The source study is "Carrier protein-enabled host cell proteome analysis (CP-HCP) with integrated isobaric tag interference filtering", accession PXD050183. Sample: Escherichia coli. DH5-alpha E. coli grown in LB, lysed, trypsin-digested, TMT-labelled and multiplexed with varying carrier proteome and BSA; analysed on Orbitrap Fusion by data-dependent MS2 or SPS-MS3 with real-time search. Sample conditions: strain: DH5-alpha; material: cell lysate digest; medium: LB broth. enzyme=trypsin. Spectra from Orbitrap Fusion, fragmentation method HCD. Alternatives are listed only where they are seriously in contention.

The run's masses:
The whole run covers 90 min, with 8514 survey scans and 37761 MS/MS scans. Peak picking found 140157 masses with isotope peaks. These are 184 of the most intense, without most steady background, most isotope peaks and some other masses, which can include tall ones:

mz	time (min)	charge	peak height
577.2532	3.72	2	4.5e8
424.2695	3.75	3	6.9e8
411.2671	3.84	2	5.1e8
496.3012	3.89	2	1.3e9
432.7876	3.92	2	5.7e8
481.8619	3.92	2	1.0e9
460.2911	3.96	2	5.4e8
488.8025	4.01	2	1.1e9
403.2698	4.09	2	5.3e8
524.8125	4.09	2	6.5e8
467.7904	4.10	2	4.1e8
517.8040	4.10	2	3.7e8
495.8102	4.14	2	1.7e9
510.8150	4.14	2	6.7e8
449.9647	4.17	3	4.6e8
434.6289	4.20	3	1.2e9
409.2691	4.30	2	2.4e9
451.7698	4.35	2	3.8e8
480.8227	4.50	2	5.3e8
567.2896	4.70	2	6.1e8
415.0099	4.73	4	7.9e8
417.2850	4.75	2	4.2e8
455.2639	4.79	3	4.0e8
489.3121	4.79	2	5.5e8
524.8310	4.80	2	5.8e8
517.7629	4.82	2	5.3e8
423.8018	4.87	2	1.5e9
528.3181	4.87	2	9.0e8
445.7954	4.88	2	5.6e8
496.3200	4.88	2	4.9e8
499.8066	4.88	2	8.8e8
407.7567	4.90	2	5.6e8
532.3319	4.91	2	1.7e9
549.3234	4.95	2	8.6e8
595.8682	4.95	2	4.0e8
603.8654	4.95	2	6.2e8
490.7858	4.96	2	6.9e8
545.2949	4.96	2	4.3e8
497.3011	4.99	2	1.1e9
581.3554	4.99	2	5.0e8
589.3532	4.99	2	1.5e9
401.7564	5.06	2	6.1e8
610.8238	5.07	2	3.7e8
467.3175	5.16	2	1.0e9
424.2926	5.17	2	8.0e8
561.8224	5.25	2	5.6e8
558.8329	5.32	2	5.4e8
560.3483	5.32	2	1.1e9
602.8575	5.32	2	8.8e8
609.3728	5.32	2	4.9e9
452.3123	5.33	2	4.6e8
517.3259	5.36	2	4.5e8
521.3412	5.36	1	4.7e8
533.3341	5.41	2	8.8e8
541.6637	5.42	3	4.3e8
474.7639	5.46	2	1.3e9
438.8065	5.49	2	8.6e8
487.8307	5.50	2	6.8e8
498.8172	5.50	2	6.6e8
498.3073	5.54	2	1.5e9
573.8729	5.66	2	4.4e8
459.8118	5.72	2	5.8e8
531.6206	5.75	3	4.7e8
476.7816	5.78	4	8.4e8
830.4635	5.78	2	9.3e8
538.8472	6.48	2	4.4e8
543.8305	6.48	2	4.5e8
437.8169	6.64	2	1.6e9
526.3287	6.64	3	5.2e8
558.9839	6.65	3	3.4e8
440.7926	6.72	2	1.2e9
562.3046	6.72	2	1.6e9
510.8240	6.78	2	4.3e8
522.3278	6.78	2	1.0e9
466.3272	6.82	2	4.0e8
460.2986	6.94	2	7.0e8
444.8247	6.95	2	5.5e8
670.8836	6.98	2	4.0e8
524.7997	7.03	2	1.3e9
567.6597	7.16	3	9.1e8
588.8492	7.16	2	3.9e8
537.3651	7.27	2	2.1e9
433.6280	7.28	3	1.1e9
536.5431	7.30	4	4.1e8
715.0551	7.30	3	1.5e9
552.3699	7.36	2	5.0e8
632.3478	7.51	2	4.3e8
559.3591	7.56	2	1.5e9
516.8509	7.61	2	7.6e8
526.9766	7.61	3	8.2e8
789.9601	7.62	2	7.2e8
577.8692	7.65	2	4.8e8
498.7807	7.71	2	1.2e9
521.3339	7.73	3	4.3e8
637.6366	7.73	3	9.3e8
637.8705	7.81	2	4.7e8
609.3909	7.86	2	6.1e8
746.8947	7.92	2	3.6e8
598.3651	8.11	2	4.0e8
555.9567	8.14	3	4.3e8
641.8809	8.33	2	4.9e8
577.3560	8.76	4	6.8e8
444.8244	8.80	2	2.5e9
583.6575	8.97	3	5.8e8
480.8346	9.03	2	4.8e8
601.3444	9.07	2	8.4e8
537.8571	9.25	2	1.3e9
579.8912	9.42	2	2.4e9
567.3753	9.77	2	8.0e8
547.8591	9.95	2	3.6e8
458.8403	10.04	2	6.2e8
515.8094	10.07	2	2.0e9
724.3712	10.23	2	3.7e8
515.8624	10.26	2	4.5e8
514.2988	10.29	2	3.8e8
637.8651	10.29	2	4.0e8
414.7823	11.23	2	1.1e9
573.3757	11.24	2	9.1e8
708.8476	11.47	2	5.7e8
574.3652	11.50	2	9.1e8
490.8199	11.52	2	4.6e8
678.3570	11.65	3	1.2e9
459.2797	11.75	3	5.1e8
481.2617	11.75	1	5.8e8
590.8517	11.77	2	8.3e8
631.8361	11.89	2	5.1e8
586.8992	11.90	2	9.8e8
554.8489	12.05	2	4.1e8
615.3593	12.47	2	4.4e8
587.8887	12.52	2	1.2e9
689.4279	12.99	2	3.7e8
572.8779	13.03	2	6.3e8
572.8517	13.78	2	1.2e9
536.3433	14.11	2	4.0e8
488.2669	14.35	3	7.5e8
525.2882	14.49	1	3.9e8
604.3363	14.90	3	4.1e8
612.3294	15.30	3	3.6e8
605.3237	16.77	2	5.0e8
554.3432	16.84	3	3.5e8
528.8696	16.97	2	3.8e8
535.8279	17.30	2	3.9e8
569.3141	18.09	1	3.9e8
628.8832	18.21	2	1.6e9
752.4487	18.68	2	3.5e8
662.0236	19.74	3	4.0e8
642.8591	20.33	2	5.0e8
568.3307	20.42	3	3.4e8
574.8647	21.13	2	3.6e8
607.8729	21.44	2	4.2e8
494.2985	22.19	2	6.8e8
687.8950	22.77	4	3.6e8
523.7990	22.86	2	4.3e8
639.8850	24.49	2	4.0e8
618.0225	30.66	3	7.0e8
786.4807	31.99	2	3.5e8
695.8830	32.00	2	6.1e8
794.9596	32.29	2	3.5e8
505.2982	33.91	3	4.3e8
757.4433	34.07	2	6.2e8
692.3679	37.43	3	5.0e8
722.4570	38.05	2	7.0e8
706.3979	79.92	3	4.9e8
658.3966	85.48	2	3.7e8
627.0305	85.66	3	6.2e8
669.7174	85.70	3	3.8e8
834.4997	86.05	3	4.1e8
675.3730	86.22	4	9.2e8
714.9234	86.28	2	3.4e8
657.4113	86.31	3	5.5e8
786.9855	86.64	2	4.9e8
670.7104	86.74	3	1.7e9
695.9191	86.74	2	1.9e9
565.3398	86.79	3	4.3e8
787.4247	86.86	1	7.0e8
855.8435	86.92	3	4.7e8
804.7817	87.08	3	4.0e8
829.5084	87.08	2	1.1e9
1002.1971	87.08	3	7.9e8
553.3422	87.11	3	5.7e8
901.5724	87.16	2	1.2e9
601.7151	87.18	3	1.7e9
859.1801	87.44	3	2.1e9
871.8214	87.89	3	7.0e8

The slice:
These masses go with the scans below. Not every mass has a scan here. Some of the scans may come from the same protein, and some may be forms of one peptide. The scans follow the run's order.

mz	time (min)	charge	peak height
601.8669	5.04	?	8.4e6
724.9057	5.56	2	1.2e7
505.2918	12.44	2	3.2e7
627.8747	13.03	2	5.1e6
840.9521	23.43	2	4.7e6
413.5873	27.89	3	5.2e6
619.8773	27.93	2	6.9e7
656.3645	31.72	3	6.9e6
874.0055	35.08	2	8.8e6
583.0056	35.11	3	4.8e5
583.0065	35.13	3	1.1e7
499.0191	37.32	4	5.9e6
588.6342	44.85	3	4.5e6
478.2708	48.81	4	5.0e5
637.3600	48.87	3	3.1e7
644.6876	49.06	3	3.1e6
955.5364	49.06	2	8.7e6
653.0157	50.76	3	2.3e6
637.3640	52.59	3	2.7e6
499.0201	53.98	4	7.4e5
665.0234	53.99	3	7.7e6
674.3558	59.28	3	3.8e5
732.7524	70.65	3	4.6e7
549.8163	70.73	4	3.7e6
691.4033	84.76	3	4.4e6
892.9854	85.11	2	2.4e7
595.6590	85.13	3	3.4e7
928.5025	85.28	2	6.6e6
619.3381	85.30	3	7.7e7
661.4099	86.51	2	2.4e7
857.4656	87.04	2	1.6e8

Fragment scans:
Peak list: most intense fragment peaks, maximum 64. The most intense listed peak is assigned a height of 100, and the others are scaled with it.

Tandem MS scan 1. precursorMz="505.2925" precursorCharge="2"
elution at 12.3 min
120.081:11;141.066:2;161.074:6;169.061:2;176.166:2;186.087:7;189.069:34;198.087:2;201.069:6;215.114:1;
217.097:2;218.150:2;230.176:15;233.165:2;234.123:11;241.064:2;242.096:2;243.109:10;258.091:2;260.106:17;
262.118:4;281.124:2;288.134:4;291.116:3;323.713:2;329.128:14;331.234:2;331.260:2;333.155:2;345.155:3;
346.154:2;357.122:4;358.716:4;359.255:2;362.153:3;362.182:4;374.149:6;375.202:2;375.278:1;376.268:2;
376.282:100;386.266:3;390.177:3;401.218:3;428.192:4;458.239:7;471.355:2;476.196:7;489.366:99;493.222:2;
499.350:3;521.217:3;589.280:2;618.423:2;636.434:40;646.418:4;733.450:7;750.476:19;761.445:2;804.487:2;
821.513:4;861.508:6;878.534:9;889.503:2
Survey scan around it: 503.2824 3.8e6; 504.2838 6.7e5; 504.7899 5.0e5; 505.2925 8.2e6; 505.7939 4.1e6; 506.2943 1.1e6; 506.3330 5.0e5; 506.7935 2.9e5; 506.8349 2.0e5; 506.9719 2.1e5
Assignments: y1 +K[TMT6plex] (376.282), y2 +L (489.366), y3 +F (636.434), y4 +N (750.476), y5 +A (821.513), y6 +G (878.534), b2 +MG (189.069), b3 +A (260.106), b4 +N (374.149), b5 +F (521.217), y1-NH3 (359.255), y2-H2O (471.355), y3-H2O (618.423), y4-NH3 (733.450), y5-NH3 (804.487), y6-NH3 (861.508), b3-H2O (242.096), b4-NH3 (357.122), a2 (161.074), a4 (346.154), a5 (493.222), AN internal (186.087), NF-CO internal (234.123), GAN internal (243.109), NF internal (262.118), ANF internal (333.155), NFL internal (375.202), GANF internal (390.177), imm F (120.081)
Proposed sequence: MGANFLK[TMT6plex], 99%
From: Elongation factor G (fusA, P0A6N0)

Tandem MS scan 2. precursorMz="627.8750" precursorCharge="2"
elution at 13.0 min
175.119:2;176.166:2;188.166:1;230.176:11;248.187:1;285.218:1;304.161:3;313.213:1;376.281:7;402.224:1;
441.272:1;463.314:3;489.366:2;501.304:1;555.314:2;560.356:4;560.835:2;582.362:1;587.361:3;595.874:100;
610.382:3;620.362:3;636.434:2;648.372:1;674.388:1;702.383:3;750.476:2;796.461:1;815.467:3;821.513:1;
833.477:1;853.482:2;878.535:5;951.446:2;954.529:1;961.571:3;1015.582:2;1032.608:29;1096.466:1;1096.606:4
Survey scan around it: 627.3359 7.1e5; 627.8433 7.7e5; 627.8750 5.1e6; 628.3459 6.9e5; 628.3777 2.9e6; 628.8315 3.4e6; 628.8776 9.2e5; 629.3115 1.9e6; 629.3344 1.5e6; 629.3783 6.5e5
Relative to scan 1, this peptide measures about 245.16 Da heavier. Recurring here: scan 1's y1, y2, y3, y4, y5 and y6.
Assignments: y1 +K[TMT6plex] (376.281), y2 +L (489.366), y3 +F (636.434), y4 +N (750.476), y5 +A (821.513), y6 +G (878.535), b3-CH4SO (441.272), b4-CH4SO (555.314), b5-CH4SO (702.383), b6-CH4SO (815.467), parent-CH4SO 2+ (595.874)
Proposed sequence: [TMT6plex]-M[Oxidation]GANFLK[TMT6plex], 90%
From: Elongation factor G (fusA, P0A6N0)

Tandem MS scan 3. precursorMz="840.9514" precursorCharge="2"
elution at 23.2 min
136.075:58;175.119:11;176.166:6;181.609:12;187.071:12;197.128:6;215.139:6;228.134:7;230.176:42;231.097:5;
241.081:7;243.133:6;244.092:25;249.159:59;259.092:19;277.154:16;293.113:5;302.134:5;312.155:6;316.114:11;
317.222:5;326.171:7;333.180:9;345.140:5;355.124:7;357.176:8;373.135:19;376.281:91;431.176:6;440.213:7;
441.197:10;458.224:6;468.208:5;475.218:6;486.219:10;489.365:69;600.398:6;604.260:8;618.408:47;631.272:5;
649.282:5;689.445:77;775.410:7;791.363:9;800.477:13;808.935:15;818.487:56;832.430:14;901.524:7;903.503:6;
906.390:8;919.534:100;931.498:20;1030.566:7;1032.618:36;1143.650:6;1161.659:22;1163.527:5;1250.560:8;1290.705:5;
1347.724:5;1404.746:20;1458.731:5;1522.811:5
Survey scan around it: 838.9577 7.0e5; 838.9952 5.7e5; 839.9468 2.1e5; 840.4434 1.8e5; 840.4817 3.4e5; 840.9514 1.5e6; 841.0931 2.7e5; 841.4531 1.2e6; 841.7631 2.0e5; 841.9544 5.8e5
Assignments: y1 +K[TMT6plex] (376.281), y2 +I (489.365), y3 +E (618.408), y4 +A (689.445), y5 +E (818.487), y6 +T (919.534), y7 +L (1032.618), y8 +E (1161.659), y9 +E (1290.705), y10 +G (1347.724), y11 +G (1404.746), b2 +YL (277.154), b6 (649.282), y3-H2O (600.398), y5-H2O (800.477), y6-H2O (901.524), y8-H2O (1143.650), b6-H2O (631.272), a2 (249.159), parent-NH3 2+ (832.430), GE internal (187.071), LT-H2O internal (197.128), LT internal (215.139), LGG internal (228.134), TE internal (231.097), EE-H2O internal (241.081), EL internal (243.133), GGE internal (244.092), EE internal (259.092), TEA internal (302.134), GEE internal (316.114), LGGE internal (357.176), GGEE internal (373.135), TEAE internal (431.176), imm Y (136.075)
Proposed sequence: YLGGEELTEAEIK[TMT6plex], 99%
From: Elongation factor G (fusA, P0A6N0)

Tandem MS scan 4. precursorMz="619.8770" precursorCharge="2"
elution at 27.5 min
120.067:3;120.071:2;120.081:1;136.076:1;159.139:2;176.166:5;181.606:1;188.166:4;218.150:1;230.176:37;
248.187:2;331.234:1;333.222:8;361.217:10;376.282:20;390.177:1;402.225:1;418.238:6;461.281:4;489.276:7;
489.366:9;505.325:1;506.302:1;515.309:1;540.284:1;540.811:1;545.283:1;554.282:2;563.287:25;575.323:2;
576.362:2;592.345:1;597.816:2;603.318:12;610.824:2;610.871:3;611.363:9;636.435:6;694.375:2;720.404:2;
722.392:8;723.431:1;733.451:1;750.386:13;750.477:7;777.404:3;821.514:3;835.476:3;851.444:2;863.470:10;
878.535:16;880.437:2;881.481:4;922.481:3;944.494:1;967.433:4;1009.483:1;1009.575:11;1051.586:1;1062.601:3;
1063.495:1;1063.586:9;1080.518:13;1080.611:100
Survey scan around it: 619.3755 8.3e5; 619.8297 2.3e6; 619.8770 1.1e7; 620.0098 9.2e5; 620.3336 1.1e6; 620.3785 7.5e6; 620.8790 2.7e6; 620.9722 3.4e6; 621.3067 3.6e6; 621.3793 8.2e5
Against scan 1, this peptide measures about 229.17 Da heavier. Recurring here: scan 1's y1, y2, y3, y4, y5 and y6. Moved by the same mass: that scan's b2 to 418.238, b3 to 489.276, b4 to 603.318, b5 to 750.386.
Assignments: y1 +K[TMT6plex] (376.282), y2 +L (489.366), y3 +F (636.435), y4 +N (750.477), y5 +A (821.514), y6 +G (878.535), b1 +[TMT6plex]-M (361.217), b2 +G (418.238), b3 +A (489.276), b4 +N (603.318), b5 +F (750.386), b6 +L (863.470), y4-NH3 (733.451), a1 (333.222), a3 (461.281), a4 (575.323), a5 (722.392), a6 (835.476), parent-H2O 2+ (610.871), parent-NH3 2+ (611.363), imm F (120.081)
Proposed sequence: [TMT6plex]-MGANFLK[TMT6plex], 98%
From: Elongation factor G (fusA, P0A6N0)

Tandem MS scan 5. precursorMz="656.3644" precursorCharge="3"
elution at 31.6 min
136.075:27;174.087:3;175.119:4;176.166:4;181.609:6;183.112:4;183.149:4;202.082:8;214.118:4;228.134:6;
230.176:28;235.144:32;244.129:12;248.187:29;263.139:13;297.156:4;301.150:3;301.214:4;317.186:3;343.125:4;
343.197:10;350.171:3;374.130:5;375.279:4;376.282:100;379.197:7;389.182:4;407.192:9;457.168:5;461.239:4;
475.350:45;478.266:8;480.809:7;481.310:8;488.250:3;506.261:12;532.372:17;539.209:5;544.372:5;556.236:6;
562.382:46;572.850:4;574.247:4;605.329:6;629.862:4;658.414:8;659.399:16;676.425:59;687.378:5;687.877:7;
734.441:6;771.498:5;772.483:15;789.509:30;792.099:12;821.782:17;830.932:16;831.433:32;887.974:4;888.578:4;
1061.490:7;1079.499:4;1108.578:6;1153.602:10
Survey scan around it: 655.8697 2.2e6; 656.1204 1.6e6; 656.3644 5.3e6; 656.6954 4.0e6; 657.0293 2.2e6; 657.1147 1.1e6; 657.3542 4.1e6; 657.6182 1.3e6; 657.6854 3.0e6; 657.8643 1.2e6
Assignments: y1 +K[TMT6plex] (376.282), y2 +V (475.350), y3 +S (562.382), y4 +N (676.425), y5 +L (789.509), y6 +V (888.578), b2 +VY (263.139), b3 +S (350.171), b4 +G (407.192), b5 +V (506.261), b6 +V (605.329), b11 (1079.499), y3-H2O (544.372), y4-H2O (658.414), y4-NH3 (659.399), y5-H2O (771.498), y5-NH3 (772.483), b4-H2O (389.182), b5-H2O (488.250), b11-H2O (1061.490), a2 (235.144), a4 (379.197), a5 (478.266), NS-CO internal (174.087), NS internal (202.082), VN internal (214.118), LN internal (228.134), SGV internal (244.129), VNS internal (301.150), SGVV internal (343.197), NSGD internal (374.130), imm Y (136.075)
Proposed sequence: VYSGVVNSGDTVLNSVK[TMT6plex], 99%
From: Elongation factor G (fusA, P0A6N0)

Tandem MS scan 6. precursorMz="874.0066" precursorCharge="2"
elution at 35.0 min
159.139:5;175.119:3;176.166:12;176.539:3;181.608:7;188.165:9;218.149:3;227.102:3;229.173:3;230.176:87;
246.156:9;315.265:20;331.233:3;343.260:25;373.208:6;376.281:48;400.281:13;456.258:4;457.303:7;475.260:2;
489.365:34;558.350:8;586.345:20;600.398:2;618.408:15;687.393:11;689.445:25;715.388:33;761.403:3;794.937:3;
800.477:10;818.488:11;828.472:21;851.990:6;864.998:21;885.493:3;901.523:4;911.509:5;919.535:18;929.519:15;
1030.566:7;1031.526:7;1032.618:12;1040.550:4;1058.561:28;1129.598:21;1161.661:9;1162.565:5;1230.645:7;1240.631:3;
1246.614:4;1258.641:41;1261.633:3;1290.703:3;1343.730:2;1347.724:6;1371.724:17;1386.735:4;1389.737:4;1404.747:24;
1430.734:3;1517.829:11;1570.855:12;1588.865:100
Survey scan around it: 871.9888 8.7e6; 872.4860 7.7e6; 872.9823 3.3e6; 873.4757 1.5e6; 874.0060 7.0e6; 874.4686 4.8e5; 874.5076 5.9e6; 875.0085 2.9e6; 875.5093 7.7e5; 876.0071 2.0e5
Compared with scan 3, this peptide measures about 66.11 Da heavier. The peaks in common include that scan's y4, y5, y6, y7, y8, y9, y10 and y11. Shifted by that mass: scan 3's b2 to 343.260 (b1 here), b6 to 715.388 (b5 here).
Assignments: y1 +K[TMT6plex] (376.281), y2 +I (489.365), y3 +E (618.408), y4 +A (689.445), y5 +E (818.488), y6 +T (919.535), y7 +L (1032.618), y8 +E (1161.661), y9 +E (1290.703), y10 +G (1347.724), y11 +G (1404.747), b1 +[TMT6plex]-L (343.260), b2 +G (400.281), b3 +G (457.303), b4 +E (586.345), b5 +E (715.388), b6 +L (828.472), b7 +T (929.519), b8 +E (1058.561), b9 +A (1129.598), b10 +E (1258.641), b11 +I (1371.724), y3-H2O (600.398), y5-H2O (800.477), y6-H2O (901.523), y11-H2O (1386.735), b7-H2O (911.509), b8-H2O (1040.550), b10-H2O (1240.631), a1 (315.265), a4 (558.350), a5 (687.393), a8 (1030.566), a10 (1230.645), a11 (1343.730), parent-H2O 2+ (864.998)
Proposed sequence: [TMT6plex]-LGGEELTEAEIK[TMT6plex], 99%
From: Elongation factor G (fusA, P0A6N0)

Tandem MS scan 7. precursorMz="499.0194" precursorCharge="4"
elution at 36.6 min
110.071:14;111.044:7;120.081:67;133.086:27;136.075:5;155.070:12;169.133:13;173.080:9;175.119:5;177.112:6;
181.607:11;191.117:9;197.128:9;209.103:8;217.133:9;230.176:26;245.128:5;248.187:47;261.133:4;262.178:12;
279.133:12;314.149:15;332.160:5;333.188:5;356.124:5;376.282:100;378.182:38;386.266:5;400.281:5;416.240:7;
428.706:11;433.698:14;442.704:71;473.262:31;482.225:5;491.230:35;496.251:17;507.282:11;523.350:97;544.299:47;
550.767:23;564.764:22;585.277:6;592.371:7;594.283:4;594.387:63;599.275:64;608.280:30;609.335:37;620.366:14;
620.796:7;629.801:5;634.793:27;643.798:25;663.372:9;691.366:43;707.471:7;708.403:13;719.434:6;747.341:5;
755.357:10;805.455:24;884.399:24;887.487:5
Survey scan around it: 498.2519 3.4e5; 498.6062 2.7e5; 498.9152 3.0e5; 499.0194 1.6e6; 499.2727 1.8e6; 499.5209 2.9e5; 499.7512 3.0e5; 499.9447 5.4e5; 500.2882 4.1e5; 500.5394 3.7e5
Assignments: y1 +K[TMT6plex] (376.282), y2 +F (523.350), y2 2+ (262.178), y3 +A (594.387), y4 +L (707.471), b5 (755.357), b5 2+ (378.182), b6 +E (884.399), b6 2+ (442.704), b7 2+ +P (491.230), b8 2+ +F (564.764), b9 2+ +S (608.280), b10 2+ +A (643.798), b6-H2O 2+ (433.698), b7-H2O 2+ (482.225), b9-H2O 2+ (599.275), b10-H2O 2+ (634.793), PF-CO internal (217.133), PF internal (245.128), PFS-H2O internal (314.149), PFS internal (332.160), imm H (110.071), imm F (120.081)
Proposed sequence: [TMT6plex]-HASDDEPFSALAFK[TMT6plex], 99%
From: Elongation factor G (fusA, P0A6N0)

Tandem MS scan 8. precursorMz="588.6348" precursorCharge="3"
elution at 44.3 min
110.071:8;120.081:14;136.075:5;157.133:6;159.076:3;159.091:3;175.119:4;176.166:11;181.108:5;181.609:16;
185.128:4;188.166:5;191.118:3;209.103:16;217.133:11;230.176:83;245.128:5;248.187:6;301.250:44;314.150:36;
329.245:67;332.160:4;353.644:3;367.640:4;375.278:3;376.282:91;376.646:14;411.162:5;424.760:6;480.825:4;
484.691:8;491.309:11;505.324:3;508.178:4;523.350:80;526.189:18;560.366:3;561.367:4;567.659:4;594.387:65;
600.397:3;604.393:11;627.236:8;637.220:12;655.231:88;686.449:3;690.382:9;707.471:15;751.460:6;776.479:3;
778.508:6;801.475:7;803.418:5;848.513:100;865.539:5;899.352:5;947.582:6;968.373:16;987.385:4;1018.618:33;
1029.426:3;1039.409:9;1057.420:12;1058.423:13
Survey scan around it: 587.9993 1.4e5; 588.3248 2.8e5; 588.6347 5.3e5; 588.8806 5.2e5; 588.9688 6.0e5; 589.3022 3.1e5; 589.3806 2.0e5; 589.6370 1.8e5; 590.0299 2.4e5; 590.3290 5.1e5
Compared with scan 7, this peptide measures about 229.17 Da lighter. Shared peaks include that scan's y1, y2, y3 and y4. Moved by the same mass, divided by the ion's charge: that scan's b5 to 526.189, b6 to 655.231, b7 2+ to 376.646.
Assignments: y1 +K[TMT6plex] (376.282), y2 +F (523.350), y3 +A (594.387), y4 +L (707.471), y5 +A (778.508), y6 +S (865.539), b2 +HA (209.103), b4 +SD (411.162), b5 +D (526.189), b6 +E (655.231), b7 2+ +P (376.646), b8 +F (899.352), b10 +SA (1057.420), y6-NH3 (848.513), y6-NH3 2+ (424.760), b5-H2O (508.178), b6-H2O (637.220), b7-H2O 2+ (367.640), b9-H2O (968.373), b9-H2O 2+ (484.691), b10-H2O (1039.409), a2 (181.108), a6 (627.236), a10 (1029.426), AL-CO internal (157.133), AS internal (159.076), AL internal (185.128), PF-CO internal (217.133), PF internal (245.128), PFS-H2O internal (314.150), PFS internal (332.160), imm H (110.071), imm F (120.081), b10 M+1 (1058.423)
Proposed sequence: HASDDEPFSALAFK[TMT6plex], 99%
From: Elongation factor G (fusA, P0A6N0)

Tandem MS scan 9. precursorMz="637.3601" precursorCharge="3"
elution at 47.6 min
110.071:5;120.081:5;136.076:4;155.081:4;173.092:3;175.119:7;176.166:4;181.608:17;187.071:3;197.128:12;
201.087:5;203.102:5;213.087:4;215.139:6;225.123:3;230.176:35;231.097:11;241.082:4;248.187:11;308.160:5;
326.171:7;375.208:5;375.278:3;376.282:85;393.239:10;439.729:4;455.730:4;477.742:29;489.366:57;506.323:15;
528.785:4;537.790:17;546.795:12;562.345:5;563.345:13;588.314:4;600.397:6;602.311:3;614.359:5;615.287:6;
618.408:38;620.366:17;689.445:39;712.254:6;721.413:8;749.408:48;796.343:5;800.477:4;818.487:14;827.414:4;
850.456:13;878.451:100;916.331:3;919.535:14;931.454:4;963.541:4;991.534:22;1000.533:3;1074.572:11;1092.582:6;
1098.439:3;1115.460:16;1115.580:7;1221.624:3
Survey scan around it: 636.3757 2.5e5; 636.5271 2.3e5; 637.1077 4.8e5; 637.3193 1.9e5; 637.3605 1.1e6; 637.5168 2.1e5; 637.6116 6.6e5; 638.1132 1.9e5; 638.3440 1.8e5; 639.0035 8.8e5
Against scan 3, this peptide measures about 229.17 Da heavier. Recurring here: that scan's y1, y2, y3, y4, y5 and y6. Shifted by that mass: scan 3's b2 to 506.323, b6 to 878.451.
Assignments: y1 +K[TMT6plex] (376.282), y2 +I (489.366), y3 +E (618.408), y4 +A (689.445), y5 +E (818.487), y6 +T (919.535), b1 +[TMT6plex]-Y (393.239), b2 +L (506.323), b3 +G (563.345), b4 +G (620.366), b5 +E (749.408), b6 +E (878.451), b7 +L (991.534), b8 +T (1092.582), b9 +E (1221.624), y3-H2O (600.397), y5-H2O (800.477), b8-H2O (1074.572), a5 (721.413), a6 (850.456), a7 (963.541), EA-CO internal (173.092), GE internal (187.071), LT-H2O internal (197.128), EA internal (201.087), TE-CO internal (203.102), TE-H2O internal (213.087), LT internal (215.139), TE internal (231.097), imm Y (136.076)
Proposed sequence: [TMT6plex]-YLGGEELTEAEIK[TMT6plex], 99%
From: Elongation factor G (fusA, P0A6N0)

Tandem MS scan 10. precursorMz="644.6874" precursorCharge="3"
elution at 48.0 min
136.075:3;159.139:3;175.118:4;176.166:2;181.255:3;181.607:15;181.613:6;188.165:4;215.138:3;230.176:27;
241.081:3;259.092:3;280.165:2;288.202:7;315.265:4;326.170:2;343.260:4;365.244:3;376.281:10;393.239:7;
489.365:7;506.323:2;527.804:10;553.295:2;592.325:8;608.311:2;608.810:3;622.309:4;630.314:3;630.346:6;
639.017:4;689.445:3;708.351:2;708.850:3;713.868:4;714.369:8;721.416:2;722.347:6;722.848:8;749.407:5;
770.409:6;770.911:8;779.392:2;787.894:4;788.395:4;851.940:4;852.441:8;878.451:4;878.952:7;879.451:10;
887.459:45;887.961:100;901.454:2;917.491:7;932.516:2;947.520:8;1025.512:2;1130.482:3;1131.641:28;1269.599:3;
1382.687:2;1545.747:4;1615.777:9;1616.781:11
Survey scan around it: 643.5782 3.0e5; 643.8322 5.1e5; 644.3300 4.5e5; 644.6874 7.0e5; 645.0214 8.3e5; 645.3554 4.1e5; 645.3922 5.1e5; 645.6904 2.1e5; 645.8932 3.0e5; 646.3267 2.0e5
Against scan 9, this peptide measures about 21.98 Da heavier. The peaks in common include that scan's b1, b2, b5, b6, y1, y2 and y4.
Assignments: y1 +K[TMT6plex] (376.281), y2 +I (489.365), y4 +AE (689.445), y7 2+ +LTE[Cation:Na] (527.804), y8 2+ +E (592.325), y11 2+ +GGE (713.868), y12 2+ +L (770.409), b1 +[TMT6plex]-Y (393.239), b2 +L (506.323), b5 +GGE (749.407), b6 +E (878.451), a1 (365.244), a5 (721.416), parent-NH3 3+ (639.017), imm Y (136.075), y12 2+ M+1 (770.911)
Proposed sequence: [TMT6plex]-YLGGEELTEAEIK[TMT6plex] + a sodium ion in place of a proton (+21.982 Da) (site open), 90%
From: Elongation factor G (fusA, P0A6N0)

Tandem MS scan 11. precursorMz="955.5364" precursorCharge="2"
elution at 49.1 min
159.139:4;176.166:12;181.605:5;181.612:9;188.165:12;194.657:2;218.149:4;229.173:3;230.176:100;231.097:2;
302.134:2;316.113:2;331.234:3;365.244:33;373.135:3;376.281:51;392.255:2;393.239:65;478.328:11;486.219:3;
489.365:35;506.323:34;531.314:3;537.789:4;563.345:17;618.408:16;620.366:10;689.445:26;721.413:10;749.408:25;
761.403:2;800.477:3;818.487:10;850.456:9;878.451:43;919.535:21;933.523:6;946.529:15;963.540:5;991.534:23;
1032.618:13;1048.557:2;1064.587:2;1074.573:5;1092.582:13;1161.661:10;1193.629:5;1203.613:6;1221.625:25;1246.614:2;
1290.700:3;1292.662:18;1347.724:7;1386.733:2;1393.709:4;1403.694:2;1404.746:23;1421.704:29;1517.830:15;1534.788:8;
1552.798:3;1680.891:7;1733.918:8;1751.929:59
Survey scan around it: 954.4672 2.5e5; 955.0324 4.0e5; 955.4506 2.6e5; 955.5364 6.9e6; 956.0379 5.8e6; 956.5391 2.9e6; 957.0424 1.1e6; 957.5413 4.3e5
Same neutral mass as scan 9, at another charge, but 2 min later. The peaks in common include scan 9's b8, b9, y1, y2, y3, y4, y5 and y6.
Assignments: y1 +K[TMT6plex] (376.281), y2 +I (489.365), y3 +E (618.408), y4 +A (689.445), y5 +E (818.487), y6 +T (919.535), y7 +L (1032.618), y8 +E (1161.661), y9 +E (1290.700), y10 +G (1347.724), y11 +G (1404.746), y12 +L (1517.830), b1 +[TMT6plex]-Y (393.239), b2 +L (506.323), b3 +G (563.345), b4 +G (620.366), b5 +E (749.408), b6 +E (878.451), b7 +L (991.534), b8 +T (1092.582), b9 +E (1221.625), b10 +A (1292.662), b11 +E (1421.704), b12 +I (1534.788), y5-H2O (800.477), y11-H2O (1386.733), b8-H2O (1074.573), b9-H2O (1203.613), b11-H2O (1403.694), a1 (365.244), a2 (478.328), a5 (721.413), a6 (850.456), a7 (963.540), a8 (1064.587), a9 (1193.629), a11 (1393.709), parent-H2O 2+ (946.529), TE internal (231.097), TEA internal (302.134), GEE internal (316.113), GGEE internal (373.135)
Proposed sequence: [TMT6plex]-YLGGEELTEAEIK[TMT6plex], 99%
From: Elongation factor G (fusA, P0A6N0)

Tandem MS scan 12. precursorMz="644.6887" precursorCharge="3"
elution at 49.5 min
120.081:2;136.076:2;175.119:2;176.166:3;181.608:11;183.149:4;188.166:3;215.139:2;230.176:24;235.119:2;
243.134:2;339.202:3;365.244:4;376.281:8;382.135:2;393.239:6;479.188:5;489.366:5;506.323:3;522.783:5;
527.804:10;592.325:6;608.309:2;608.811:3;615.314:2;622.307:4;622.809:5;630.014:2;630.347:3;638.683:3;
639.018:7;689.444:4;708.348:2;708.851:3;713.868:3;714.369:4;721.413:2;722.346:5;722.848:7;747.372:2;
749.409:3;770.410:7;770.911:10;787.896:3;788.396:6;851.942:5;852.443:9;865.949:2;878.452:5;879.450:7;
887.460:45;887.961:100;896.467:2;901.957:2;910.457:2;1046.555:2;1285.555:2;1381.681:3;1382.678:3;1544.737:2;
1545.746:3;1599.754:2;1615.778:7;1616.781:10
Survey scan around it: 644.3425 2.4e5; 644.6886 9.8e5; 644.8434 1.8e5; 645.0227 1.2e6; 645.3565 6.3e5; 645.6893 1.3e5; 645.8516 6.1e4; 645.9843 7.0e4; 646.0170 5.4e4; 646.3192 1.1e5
Same precursor as scan 10, but 2 min later. Shared peaks include that scan's b6, y1, y2, y4, y7 2+, y8 2+, y11 2+ and y12 2+.
Assignments: y1 +K[TMT6plex] (376.281), y2 +I (489.366), y4 +AE (689.444), y7 2+ +LTE[Cation:Na] (527.804), y8 2+ +E (592.325), y11 2+ +GGE (713.868), y12 2+ +L (770.410), b1 +[TMT6plex]-Y (393.239), b2 +L (506.323), b5 +GGE (749.409), b6 +E (878.452), a1 (365.244), a5 (721.413), parent-H2O 3+ (638.683), parent-NH3 3+ (639.018), imm Y (136.076), y11 2+ M+1 (714.369), y12 2+ M+1 (770.911)
Proposed sequence: [TMT6plex]-YLGGEELTEAEIK[TMT6plex] + a sodium ion in place of a proton (+21.982 Da) (site open), 90%
From: Elongation factor G (fusA, P0A6N0)

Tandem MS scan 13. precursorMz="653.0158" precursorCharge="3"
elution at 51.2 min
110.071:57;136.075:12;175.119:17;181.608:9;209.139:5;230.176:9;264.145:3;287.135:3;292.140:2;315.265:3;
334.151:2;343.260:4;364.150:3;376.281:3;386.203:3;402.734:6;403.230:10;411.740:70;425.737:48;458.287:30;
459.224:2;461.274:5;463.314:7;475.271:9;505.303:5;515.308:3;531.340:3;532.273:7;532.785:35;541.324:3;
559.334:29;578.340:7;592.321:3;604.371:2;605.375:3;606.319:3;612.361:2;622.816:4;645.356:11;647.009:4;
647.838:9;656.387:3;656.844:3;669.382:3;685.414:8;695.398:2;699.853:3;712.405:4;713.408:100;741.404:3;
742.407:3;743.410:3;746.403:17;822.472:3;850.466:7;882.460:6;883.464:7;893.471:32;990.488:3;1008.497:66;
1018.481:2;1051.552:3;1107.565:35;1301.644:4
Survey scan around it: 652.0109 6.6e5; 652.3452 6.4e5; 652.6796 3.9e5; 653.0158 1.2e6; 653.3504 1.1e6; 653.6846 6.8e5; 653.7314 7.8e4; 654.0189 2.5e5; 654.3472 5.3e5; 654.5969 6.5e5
Assignments: y1 +R (175.119), y3 +VE (403.230), y4 +E (532.273), y5 +I (645.356), y6 +T (746.403), y7 +F (893.471), y8 +D (1008.497), y9 +V (1107.565), y10 2+ +H (622.816), y11 +G (1301.644), y12 2+ +P (699.853), b1 +[TMT6plex]-I (343.260), b2 +D (458.287), b3 +T (559.334), b4 +P (656.387), b5 +G (713.408), b6 +H (850.466), b6 2+ (425.737), b7 2+ +V (475.271), b8 2+ +D (532.785), b9 2+ +F (606.319), b10 2+ +T (656.844), y2-NH3 (287.135), y3-NH3 (386.203), y8-H2O (990.488), b3-H2O (541.324), b5-H2O (695.398), b10-H2O 2+ (647.838), a1 (315.265), a3 (531.340), a5 (685.414), a6 (822.472), parent-H2O 3+ (647.009), PGH internal (292.140), DFT internal (364.150), imm H (110.071)
Proposed sequence: [TMT6plex]-IDTPGHVDFTIEVER, 99%
From: Elongation factor G (fusA, P0A6N0)

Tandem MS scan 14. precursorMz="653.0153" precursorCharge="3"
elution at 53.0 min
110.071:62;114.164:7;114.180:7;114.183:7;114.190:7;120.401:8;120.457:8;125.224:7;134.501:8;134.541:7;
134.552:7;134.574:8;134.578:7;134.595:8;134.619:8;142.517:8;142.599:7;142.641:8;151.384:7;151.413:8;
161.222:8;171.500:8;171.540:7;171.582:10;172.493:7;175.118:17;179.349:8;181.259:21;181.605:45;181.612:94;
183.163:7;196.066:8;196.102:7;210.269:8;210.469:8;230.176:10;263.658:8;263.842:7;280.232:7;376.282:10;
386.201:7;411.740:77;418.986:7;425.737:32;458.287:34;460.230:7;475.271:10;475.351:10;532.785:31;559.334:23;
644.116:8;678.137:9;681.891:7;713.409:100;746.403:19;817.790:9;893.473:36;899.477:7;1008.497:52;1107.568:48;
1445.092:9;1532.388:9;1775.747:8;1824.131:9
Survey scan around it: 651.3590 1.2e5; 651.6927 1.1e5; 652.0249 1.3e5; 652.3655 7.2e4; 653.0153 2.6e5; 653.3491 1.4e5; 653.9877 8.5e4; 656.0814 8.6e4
The same precursor as scan 13, but 2 min later. Shared peaks include scan 13's b6 2+, b7 2+, b8 2+, y1, y6, y7, y8 and y9.
Assignments: y1 +R (175.118), y6 (746.403), y7 +F (893.473), y8 +D (1008.497), y9 +V (1107.568), b2 +[TMT6plex]-ID (458.287), b3 +T (559.334), b5 +PG (713.409), b6 2+ +H (425.737), b7 2+ +V (475.271), b8 2+ +D (532.785), y3-NH3 (386.201), imm H (110.071)
Proposed sequence: [TMT6plex]-IDTPGHVDFTIEVER, 99%
From: Elongation factor G (fusA, P0A6N0)

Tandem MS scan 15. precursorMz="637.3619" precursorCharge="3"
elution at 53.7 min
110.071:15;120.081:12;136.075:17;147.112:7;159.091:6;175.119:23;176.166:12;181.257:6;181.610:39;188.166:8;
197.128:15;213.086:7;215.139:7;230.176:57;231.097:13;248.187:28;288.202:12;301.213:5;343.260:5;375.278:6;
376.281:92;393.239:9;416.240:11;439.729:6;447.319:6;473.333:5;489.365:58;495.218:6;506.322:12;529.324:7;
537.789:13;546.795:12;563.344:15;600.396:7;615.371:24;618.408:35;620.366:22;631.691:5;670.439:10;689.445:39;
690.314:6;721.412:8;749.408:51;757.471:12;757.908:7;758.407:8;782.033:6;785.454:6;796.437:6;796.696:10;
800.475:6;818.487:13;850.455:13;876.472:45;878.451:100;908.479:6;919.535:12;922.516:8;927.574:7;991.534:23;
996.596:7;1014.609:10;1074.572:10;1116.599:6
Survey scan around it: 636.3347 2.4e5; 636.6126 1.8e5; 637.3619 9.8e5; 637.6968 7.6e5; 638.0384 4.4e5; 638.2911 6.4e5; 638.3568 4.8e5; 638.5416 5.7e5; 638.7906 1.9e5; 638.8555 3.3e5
The same precursor as scan 9, but 6 min later. The peaks in common include scan 9's b6, b7, y1, y2, y3, y4, y5 and y6.
Assignments: y1 +K[TMT6plex] (376.281), y2 +I (489.365), y3 +E (618.408), y4 +A (689.445), y5 +E (818.487), y6 +T (919.535), b1 +[TMT6plex]-Y (393.239), b2 +L (506.322), b3 +G (563.344), b4 +G (620.366), b5 +E (749.408), b6 +E (878.451), b7 +L (991.534), y3-H2O (600.396), y5-H2O (800.475), y7-H2O (1014.609), b8-H2O (1074.572), a5 (721.412), a6 (850.455), parent-NH3 3+ (631.691), LT-H2O internal (197.128), LT internal (215.139), TE internal (231.097), imm Y (136.075)
Proposed sequence: [TMT6plex]-YLGGEELTEAEIK[TMT6plex], 99%
From: Elongation factor G (fusA, P0A6N0)

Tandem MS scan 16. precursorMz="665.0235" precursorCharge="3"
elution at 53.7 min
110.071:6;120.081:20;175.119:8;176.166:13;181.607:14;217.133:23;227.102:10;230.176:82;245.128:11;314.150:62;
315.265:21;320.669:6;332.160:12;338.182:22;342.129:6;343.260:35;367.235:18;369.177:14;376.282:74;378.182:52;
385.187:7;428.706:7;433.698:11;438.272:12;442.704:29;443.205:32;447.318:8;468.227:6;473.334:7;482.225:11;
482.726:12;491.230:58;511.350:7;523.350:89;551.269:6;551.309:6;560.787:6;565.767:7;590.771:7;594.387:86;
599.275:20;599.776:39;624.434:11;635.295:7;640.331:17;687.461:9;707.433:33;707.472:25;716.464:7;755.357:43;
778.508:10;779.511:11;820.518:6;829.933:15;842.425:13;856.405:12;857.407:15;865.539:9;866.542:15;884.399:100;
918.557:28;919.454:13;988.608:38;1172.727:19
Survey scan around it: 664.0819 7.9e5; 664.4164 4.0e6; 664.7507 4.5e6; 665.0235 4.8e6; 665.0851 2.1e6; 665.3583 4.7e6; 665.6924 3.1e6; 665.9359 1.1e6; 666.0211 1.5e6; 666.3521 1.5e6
The same neutral mass as scan 7, in a different charge state, but 17 min later. The peaks in common include that scan's b5 2+, b6, b6 2+, b7 2+, y1, y2, y3 and y4.
Assignments: y1 +K[TMT6plex] (376.282), y2 +F (523.350), y3 +A (594.387), y4 +L (707.472), y5 +A (778.508), y6 +S (865.539), b1 +[TMT6plex]-H (367.235), b2 +A (438.272), b4 +SD (640.331), b4 2+ (320.669), b5 +D (755.357), b5 2+ (378.182), b6 +E (884.399), b6 2+ (442.704), b7 2+ +P (491.230), b5-H2O 2+ (369.177), b6-H2O 2+ (433.698), b7-H2O 2+ (482.225), b9-H2O 2+ (599.275), a6 (856.405), PF-CO internal (217.133), EP internal (227.102), PF internal (245.128), imm H (110.071), imm F (120.081), b6 2+ M+1 (443.205), b7-H2O 2+ M+1 (482.726)
Proposed sequence: [TMT6plex]-HASDDEPFSALAFK[TMT6plex], 99%
From: Elongation factor G (fusA, P0A6N0)

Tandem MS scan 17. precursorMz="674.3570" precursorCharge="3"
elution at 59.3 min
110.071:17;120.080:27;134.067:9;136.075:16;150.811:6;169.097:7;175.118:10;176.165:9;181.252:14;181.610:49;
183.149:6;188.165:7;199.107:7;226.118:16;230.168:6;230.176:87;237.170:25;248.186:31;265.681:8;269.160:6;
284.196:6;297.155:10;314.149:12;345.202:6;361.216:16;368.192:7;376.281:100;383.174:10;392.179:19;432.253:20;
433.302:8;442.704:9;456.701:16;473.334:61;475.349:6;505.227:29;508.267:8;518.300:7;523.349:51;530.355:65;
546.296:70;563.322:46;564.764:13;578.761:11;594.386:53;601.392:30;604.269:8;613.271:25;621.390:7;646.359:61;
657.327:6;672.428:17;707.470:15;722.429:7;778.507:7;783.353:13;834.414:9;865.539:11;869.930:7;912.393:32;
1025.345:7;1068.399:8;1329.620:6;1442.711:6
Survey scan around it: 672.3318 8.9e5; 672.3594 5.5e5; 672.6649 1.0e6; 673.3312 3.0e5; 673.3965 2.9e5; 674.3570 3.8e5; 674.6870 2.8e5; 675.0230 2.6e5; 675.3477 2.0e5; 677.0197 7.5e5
Compared with scan 16, the neutral mass is about 28.00 Da heavier. The peaks in common include scan 16's y1, y2, y3, y4, y5 and y6. Moved by the same mass, divided by the ion's charge: scan 16's b5 to 783.353, b5 2+ to 392.179, b6 to 912.393, b6 2+ to 456.701, b7 2+ to 505.227.
Assignments: y1 +K[TMT6plex] (376.281), y2 +F (523.349), y3 +A (594.386), y4 +L (707.470), y5 +A (778.507), y6 +S (865.539), b5 (783.353), b5 2+ (392.179), b6 +E (912.393), b6 2+ (456.701), b7 2+ +P (505.227), b8 2+ +F (578.761), b5-H2O 2+ (383.174), b9-H2O 2+ (613.271), imm H (110.071), imm F (120.080)
Proposed sequence: [TMT6plex]-HAS[Formyl]DDEPFSALAFK[TMT6plex], 80%
From: Elongation factor G (fusA, P0A6N0), if the peptide is right

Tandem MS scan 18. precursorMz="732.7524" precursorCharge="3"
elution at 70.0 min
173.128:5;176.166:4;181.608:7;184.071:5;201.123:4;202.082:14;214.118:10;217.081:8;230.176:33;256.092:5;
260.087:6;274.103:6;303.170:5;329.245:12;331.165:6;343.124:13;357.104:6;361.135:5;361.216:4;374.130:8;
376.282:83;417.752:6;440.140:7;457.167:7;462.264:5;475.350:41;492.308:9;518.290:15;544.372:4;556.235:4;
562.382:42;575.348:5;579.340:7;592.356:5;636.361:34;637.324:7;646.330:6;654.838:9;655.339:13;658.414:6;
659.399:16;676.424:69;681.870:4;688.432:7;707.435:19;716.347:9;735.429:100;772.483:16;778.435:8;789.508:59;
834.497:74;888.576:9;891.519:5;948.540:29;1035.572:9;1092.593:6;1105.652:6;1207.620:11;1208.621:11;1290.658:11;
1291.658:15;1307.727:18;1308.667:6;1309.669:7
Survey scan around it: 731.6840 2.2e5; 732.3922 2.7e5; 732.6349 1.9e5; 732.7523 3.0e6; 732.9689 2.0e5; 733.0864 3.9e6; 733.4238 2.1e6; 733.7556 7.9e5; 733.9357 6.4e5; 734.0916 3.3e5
Against scan 5, this peptide measures about 229.16 Da heavier. Recurring here: that scan's y1, y2, y3, y4, y5 and y6. Shifted by that mass: that scan's b2 to 492.308, b3 to 579.340, b4 to 636.361, b5 to 735.429, b6 to 834.497.
Assignments: y1 +K[TMT6plex] (376.282), y2 +V (475.350), y3 +S (562.382), y4 +N (676.424), y5 +L (789.508), y6 +V (888.576), y11 2+ (681.870), b1 +[TMT6plex]-V (329.245), b2 +Y (492.308), b3 +S (579.340), b4 +G (636.361), b5 +V (735.429), b6 +V (834.497), b7 +N (948.540), b8 +S (1035.572), b9 +G (1092.593), b10 +D (1207.620), b11 +T (1308.667), y3-H2O (544.372), y4-H2O (658.414), y4-NH3 (659.399), y5-NH3 (772.483), b11-H2O (1290.658), b11-NH3 (1291.658), a5 (707.435), TV-CO internal (173.128), NS-H2O internal (184.071), TV internal (201.123), NS internal (202.082), VN internal (214.118), DT internal (217.081), GDT-H2O internal (256.092), SGD internal (260.087), GDT internal (274.103), SGDT internal (361.135), NSGD internal (374.130), b10 M+1 (1208.621), b11 M+1 (1309.669)
Proposed sequence: [TMT6plex]-VYSGVVNSGDTVLNSVK[TMT6plex], 99%
From: Elongation factor G (fusA, P0A6N0)

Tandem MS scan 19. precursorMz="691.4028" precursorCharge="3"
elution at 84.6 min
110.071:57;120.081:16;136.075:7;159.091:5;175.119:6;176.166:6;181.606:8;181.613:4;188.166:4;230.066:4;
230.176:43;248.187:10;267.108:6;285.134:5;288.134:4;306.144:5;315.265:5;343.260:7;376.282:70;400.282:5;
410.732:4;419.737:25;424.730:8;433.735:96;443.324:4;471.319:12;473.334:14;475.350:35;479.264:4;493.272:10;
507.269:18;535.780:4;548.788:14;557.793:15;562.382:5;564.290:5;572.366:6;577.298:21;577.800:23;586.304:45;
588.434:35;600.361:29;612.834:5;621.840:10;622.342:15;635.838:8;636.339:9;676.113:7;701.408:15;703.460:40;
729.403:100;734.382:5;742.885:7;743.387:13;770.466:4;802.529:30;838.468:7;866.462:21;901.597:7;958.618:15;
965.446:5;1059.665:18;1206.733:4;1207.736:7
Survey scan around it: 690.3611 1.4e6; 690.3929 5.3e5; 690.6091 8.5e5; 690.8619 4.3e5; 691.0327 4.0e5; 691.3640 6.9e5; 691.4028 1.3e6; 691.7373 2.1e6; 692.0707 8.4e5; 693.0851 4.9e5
Assignments: y1 +K[TMT6plex] (376.282), y2 +V (475.350), y3 +L (588.434), y4 +D (703.460), y5 +V (802.529), y6 +V (901.597), y7 +G (958.618), y8 +T (1059.665), y9 +F (1206.733), b1 +[TMT6plex]-I (343.260), b2 +G (400.282), b3 +A (471.319), b4 +E (600.361), b5 +E (729.403), b6 +H (866.462), b6 2+ (433.735), b7 2+ +F (507.269), b8 2+ +T (557.793), b9 2+ +G (586.304), b10 2+ +V (635.838), b12 2+ +VD (742.885), b6-H2O 2+ (424.730), b8-H2O 2+ (548.788), b9-H2O 2+ (577.298), a1 (315.265), a3 (443.324), a4 (572.366), a5 (701.408), a6 (838.468), EH internal (267.108), HF internal (285.134), FTG-H2O internal (288.134), FTG internal (306.144), imm H (110.071), imm F (120.081), b9-H2O 2+ M+1 (577.800), b10 2+ M+1 (636.339)
Proposed sequence: [TMT6plex]-IGAEEHFTGVVDLVK[TMT6plex], 99%
From: Elongation factor G (fusA, P0A6N0)

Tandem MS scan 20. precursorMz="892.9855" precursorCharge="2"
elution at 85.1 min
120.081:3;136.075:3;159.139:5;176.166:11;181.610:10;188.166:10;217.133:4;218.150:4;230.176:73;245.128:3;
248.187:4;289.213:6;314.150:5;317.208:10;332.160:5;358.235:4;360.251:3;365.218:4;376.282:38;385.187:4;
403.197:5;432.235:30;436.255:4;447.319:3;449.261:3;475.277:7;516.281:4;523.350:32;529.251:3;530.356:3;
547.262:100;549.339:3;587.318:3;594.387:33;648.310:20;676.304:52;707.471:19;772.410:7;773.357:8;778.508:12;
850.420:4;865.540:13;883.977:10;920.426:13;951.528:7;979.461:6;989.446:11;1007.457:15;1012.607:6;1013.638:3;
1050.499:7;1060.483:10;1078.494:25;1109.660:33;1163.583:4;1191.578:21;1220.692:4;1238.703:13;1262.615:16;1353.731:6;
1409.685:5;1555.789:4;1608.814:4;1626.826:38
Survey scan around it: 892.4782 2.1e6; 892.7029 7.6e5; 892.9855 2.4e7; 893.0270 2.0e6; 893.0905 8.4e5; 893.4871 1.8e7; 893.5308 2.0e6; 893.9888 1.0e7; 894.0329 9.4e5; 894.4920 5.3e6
Against scan 8, this peptide measures about 21.07 Da heavier. The peaks in common include scan 8's y1, y2, y3, y4, y5 and y6. Shifted by that mass: that scan's b4 to 432.235 (b2 here), b5 to 547.262 (b3 here), b6 to 676.304 (b4 here), b8 to 920.426 (b6 here), b10 to 1078.494 (b8 here).
Assignments: y1 +K[TMT6plex] (376.282), y2 +F (523.350), y3 +A (594.387), y4 +L (707.471), y5 +A (778.508), y6 +S (865.540), y7 +F (1012.607), y8 +P (1109.660), y9 +E (1238.703), y10 +D (1353.731), b1 +[TMT6plex]-S (317.208), b2 +D (432.235), b3 +D (547.262), b4 +E (676.304), b5 +P (773.357), b6 +F (920.426), b7 +S (1007.457), b8 +A (1078.494), b9 +L (1191.578), b10 +A (1262.615), b11 +F (1409.685), y9-H2O (1220.692), b3-H2O (529.251), b7-H2O (989.446), b8-H2O (1060.483), a1 (289.213), a4 (648.310), a7 (979.461), a8 (1050.499), a9 (1163.583), parent-H2O 2+ (883.977), PF-CO internal (217.133), PF internal (245.128), PFS-H2O internal (314.150), PFS internal (332.160), PFSA internal (403.197), PFSAL internal (516.281), PFSALA internal (587.318), imm F (120.081)
Proposed sequence: [TMT6plex]-SDDEPFSALAFK[TMT6plex], 99%
From: Elongation factor G (fusA, P0A6N0)

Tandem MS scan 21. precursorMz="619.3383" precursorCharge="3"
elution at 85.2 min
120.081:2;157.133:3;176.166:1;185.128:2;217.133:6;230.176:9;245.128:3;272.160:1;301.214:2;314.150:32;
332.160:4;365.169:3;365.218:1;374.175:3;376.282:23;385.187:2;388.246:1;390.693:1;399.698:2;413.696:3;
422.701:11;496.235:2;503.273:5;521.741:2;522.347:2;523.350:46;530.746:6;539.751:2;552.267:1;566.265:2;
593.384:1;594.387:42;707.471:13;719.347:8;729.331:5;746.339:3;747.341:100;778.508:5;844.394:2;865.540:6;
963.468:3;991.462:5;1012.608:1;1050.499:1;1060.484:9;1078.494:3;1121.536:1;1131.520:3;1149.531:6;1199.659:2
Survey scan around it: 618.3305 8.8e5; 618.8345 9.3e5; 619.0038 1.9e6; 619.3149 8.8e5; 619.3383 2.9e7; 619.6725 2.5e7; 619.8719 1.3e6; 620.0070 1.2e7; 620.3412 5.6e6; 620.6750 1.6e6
Against scan 20, this peptide measures about 71.04 Da heavier. The peaks in common include scan 20's y1, y2, y3, y4, y5, y6 and y7. Moved by the same mass: scan 20's b1 to 388.246 (b2 here), b2 to 503.273 (b3 here), b4 to 747.341 (b5 here), b5 to 844.394 (b6 here), b6 to 991.462 (b7 here).
Assignments: y1 +K[TMT6plex] (376.282), y2 +F (523.350), y3 +A (594.387), y4 +L (707.471), y5 +A (778.508), y6 +S (865.540), y7 +F (1012.608), b1 +[TMT6plex]-A (301.214), b2 +S (388.246), b3 +D (503.273), b5 +DE (747.341), b6 +P (844.394), b7 +F (991.462), b8 +S (1078.494), b9 +A (1149.531), b5-H2O (729.331), b8-H2O (1060.484), b9-H2O (1131.520), a5 (719.347), a7 (963.468), a8 (1050.499), a9 (1121.536), AL-CO internal (157.133), AL internal (185.128), PF-CO internal (217.133), PF internal (245.128), SAL internal (272.160), PFS-H2O internal (314.150), PFS internal (332.160), EPF internal (374.175), imm F (120.081)
Proposed sequence: [TMT6plex]-ASDDEPFSALAFK[TMT6plex], 99%
From: Elongation factor G (fusA, P0A6N0)

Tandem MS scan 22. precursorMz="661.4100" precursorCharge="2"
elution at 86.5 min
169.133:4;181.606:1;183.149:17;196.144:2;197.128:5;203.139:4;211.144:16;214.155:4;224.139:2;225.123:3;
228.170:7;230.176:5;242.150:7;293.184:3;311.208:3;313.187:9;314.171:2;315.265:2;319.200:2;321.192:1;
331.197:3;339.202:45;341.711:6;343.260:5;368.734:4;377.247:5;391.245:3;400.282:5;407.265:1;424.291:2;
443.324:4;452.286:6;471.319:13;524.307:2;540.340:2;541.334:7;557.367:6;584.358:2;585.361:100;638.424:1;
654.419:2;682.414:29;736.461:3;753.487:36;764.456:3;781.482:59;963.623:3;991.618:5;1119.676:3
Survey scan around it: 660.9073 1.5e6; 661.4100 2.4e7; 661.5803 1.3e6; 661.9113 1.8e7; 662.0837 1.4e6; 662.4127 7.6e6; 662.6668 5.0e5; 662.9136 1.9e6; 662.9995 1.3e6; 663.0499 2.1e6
Assignments: y2 +LA (203.139), y3 +Q (331.197), y5 +PL (541.334), b1 +[TMT6plex]-L (343.260), b2 +G (400.282), b3 +A (471.319), b4 +N (585.361), b5 +P (682.414), b6 +V (781.482), b8 +PL (991.618), b9 +Q (1119.676), y3-H2O (313.187), y3-NH3 (314.171), y5-NH3 (524.307), b6-NH3 (764.456), a1 (315.265), a3 (443.324), a4 (557.367), a5 (654.419), a6 (753.487), a8 (963.623), PV-CO internal (169.133), PL-CO internal (183.149), PV internal (197.128), PL internal (211.144), LQ-CO internal (214.155), LQ internal (242.150), PLQ internal (339.202), PVPL internal (407.265), PLQL internal (452.286)
Proposed sequence: [TMT6plex]-LGANPVPLQLA, 99%
From: Elongation factor G (fusA, P0A6N0)

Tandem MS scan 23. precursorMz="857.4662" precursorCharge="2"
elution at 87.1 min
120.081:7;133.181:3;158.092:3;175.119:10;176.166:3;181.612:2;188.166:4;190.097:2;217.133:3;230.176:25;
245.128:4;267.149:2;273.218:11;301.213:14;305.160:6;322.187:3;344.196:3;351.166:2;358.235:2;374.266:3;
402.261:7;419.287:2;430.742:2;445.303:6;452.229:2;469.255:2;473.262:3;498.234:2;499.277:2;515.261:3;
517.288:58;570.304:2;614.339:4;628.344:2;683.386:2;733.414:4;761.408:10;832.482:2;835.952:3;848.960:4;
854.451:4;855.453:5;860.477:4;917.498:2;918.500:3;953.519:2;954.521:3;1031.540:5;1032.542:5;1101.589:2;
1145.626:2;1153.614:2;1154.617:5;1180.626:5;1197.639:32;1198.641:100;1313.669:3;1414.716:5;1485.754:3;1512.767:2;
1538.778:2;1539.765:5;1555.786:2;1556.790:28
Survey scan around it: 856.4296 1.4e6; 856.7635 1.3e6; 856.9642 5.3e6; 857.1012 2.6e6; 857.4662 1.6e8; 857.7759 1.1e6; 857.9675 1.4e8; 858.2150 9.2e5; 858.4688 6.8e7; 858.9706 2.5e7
Assignments: y1 +R (175.119), y2 +F (322.187), y3 +F (469.255), y4 +T (570.304), y5 +L (683.386), y7 +GN (854.451), y8 +V (953.519), y10 +PF (1197.639), b1 +[TMT6plex]-A (301.213), b2 +T (402.261), b3 +D (517.288), b4 +P (614.339), b5 +F (761.408), b6 +V (860.477), b7 +G (917.498), b8 +N (1031.540), y1-NH3 (158.092), y2-NH3 (305.160), y3-NH3 (452.229), y10-NH3 (1180.626), b3-H2O (499.277), a2 (374.266), a5 (733.414), a6 (832.482), parent-NH3 2+ (848.960), PF-CO internal (217.133), PF internal (245.128), PFV internal (344.196), PFVGN internal (515.261), PFVGNL internal (628.344), imm F (120.081), y7 M+1 (855.453), b7 M+1 (918.500), b8 M+1 (1032.542)
Proposed sequence: [TMT6plex]-ATDPFVGNLTFFR, 99%
From: Elongation factor G (fusA, P0A6N0)

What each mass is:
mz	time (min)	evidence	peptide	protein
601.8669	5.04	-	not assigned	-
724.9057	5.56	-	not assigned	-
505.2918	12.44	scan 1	MGANFLK[TMT6plex]	fusA
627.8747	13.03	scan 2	[TMT6plex]-M[Oxidation]GANFLK[TMT6plex]	fusA
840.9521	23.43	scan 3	YLGGEELTEAEIK[TMT6plex]	fusA
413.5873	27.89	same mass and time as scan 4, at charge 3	[TMT6plex]-MGANFLK[TMT6plex]	fusA
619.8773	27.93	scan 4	[TMT6plex]-MGANFLK[TMT6plex]	fusA
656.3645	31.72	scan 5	VYSGVVNSGDTVLNSVK[TMT6plex]	fusA
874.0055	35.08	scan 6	[TMT6plex]-LGGEELTEAEIK[TMT6plex]	fusA
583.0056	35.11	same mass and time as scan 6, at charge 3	[TMT6plex]-LGGEELTEAEIK[TMT6plex]	fusA
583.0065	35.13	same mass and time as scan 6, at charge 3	[TMT6plex]-LGGEELTEAEIK[TMT6plex]	fusA
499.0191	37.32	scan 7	[TMT6plex]-HASDDEPFSALAFK[TMT6plex]	fusA
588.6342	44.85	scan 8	HASDDEPFSALAFK[TMT6plex]	fusA
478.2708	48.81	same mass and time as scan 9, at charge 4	[TMT6plex]-YLGGEELTEAEIK[TMT6plex]	fusA
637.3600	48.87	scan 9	[TMT6plex]-YLGGEELTEAEIK[TMT6plex]	fusA
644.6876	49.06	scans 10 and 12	[TMT6plex]-YLGGEELTEAEIK[TMT6plex] and a sodium ion in place of a proton (+21.982 Da), position not fixed by the fragments	fusA
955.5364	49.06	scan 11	[TMT6plex]-YLGGEELTEAEIK[TMT6plex]	fusA
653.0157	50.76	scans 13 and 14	[TMT6plex]-IDTPGHVDFTIEVER	fusA
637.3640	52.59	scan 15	[TMT6plex]-YLGGEELTEAEIK[TMT6plex]	fusA
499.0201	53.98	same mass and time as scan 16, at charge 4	[TMT6plex]-HASDDEPFSALAFK[TMT6plex]	fusA
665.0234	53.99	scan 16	[TMT6plex]-HASDDEPFSALAFK[TMT6plex]	fusA
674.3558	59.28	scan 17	[TMT6plex]-HAS[Formyl]DDEPFSALAFK[TMT6plex] (uncertain)	fusA, if the peptide is right
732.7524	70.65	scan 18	[TMT6plex]-VYSGVVNSGDTVLNSVK[TMT6plex]	fusA
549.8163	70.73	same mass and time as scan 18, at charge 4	[TMT6plex]-VYSGVVNSGDTVLNSVK[TMT6plex]	fusA
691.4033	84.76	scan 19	[TMT6plex]-IGAEEHFTGVVDLVK[TMT6plex]	fusA
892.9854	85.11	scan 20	[TMT6plex]-SDDEPFSALAFK[TMT6plex]	fusA
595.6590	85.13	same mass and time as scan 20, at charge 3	[TMT6plex]-SDDEPFSALAFK[TMT6plex]	fusA
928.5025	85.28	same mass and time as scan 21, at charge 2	[TMT6plex]-ASDDEPFSALAFK[TMT6plex]	fusA
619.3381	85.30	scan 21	[TMT6plex]-ASDDEPFSALAFK[TMT6plex]	fusA
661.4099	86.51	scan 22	[TMT6plex]-LGANPVPLQLA	fusA
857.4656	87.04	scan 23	[TMT6plex]-ATDPFVGNLTFFR	fusA

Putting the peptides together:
- Scans 1, 2, 3, 4, 5, 6, 7, 8, 9, 10, 11, 12, 13, 14, 15, 16, 18, 19, 20, 21, 22 and 23: 11 peptides of Elongation factor G (fusA, P0A6N0). These scans cover residues 87-101, 147-153, 162-187, 237-249, 310-323 and 325-354 of its 704 residues. Scan 17 may belong here too.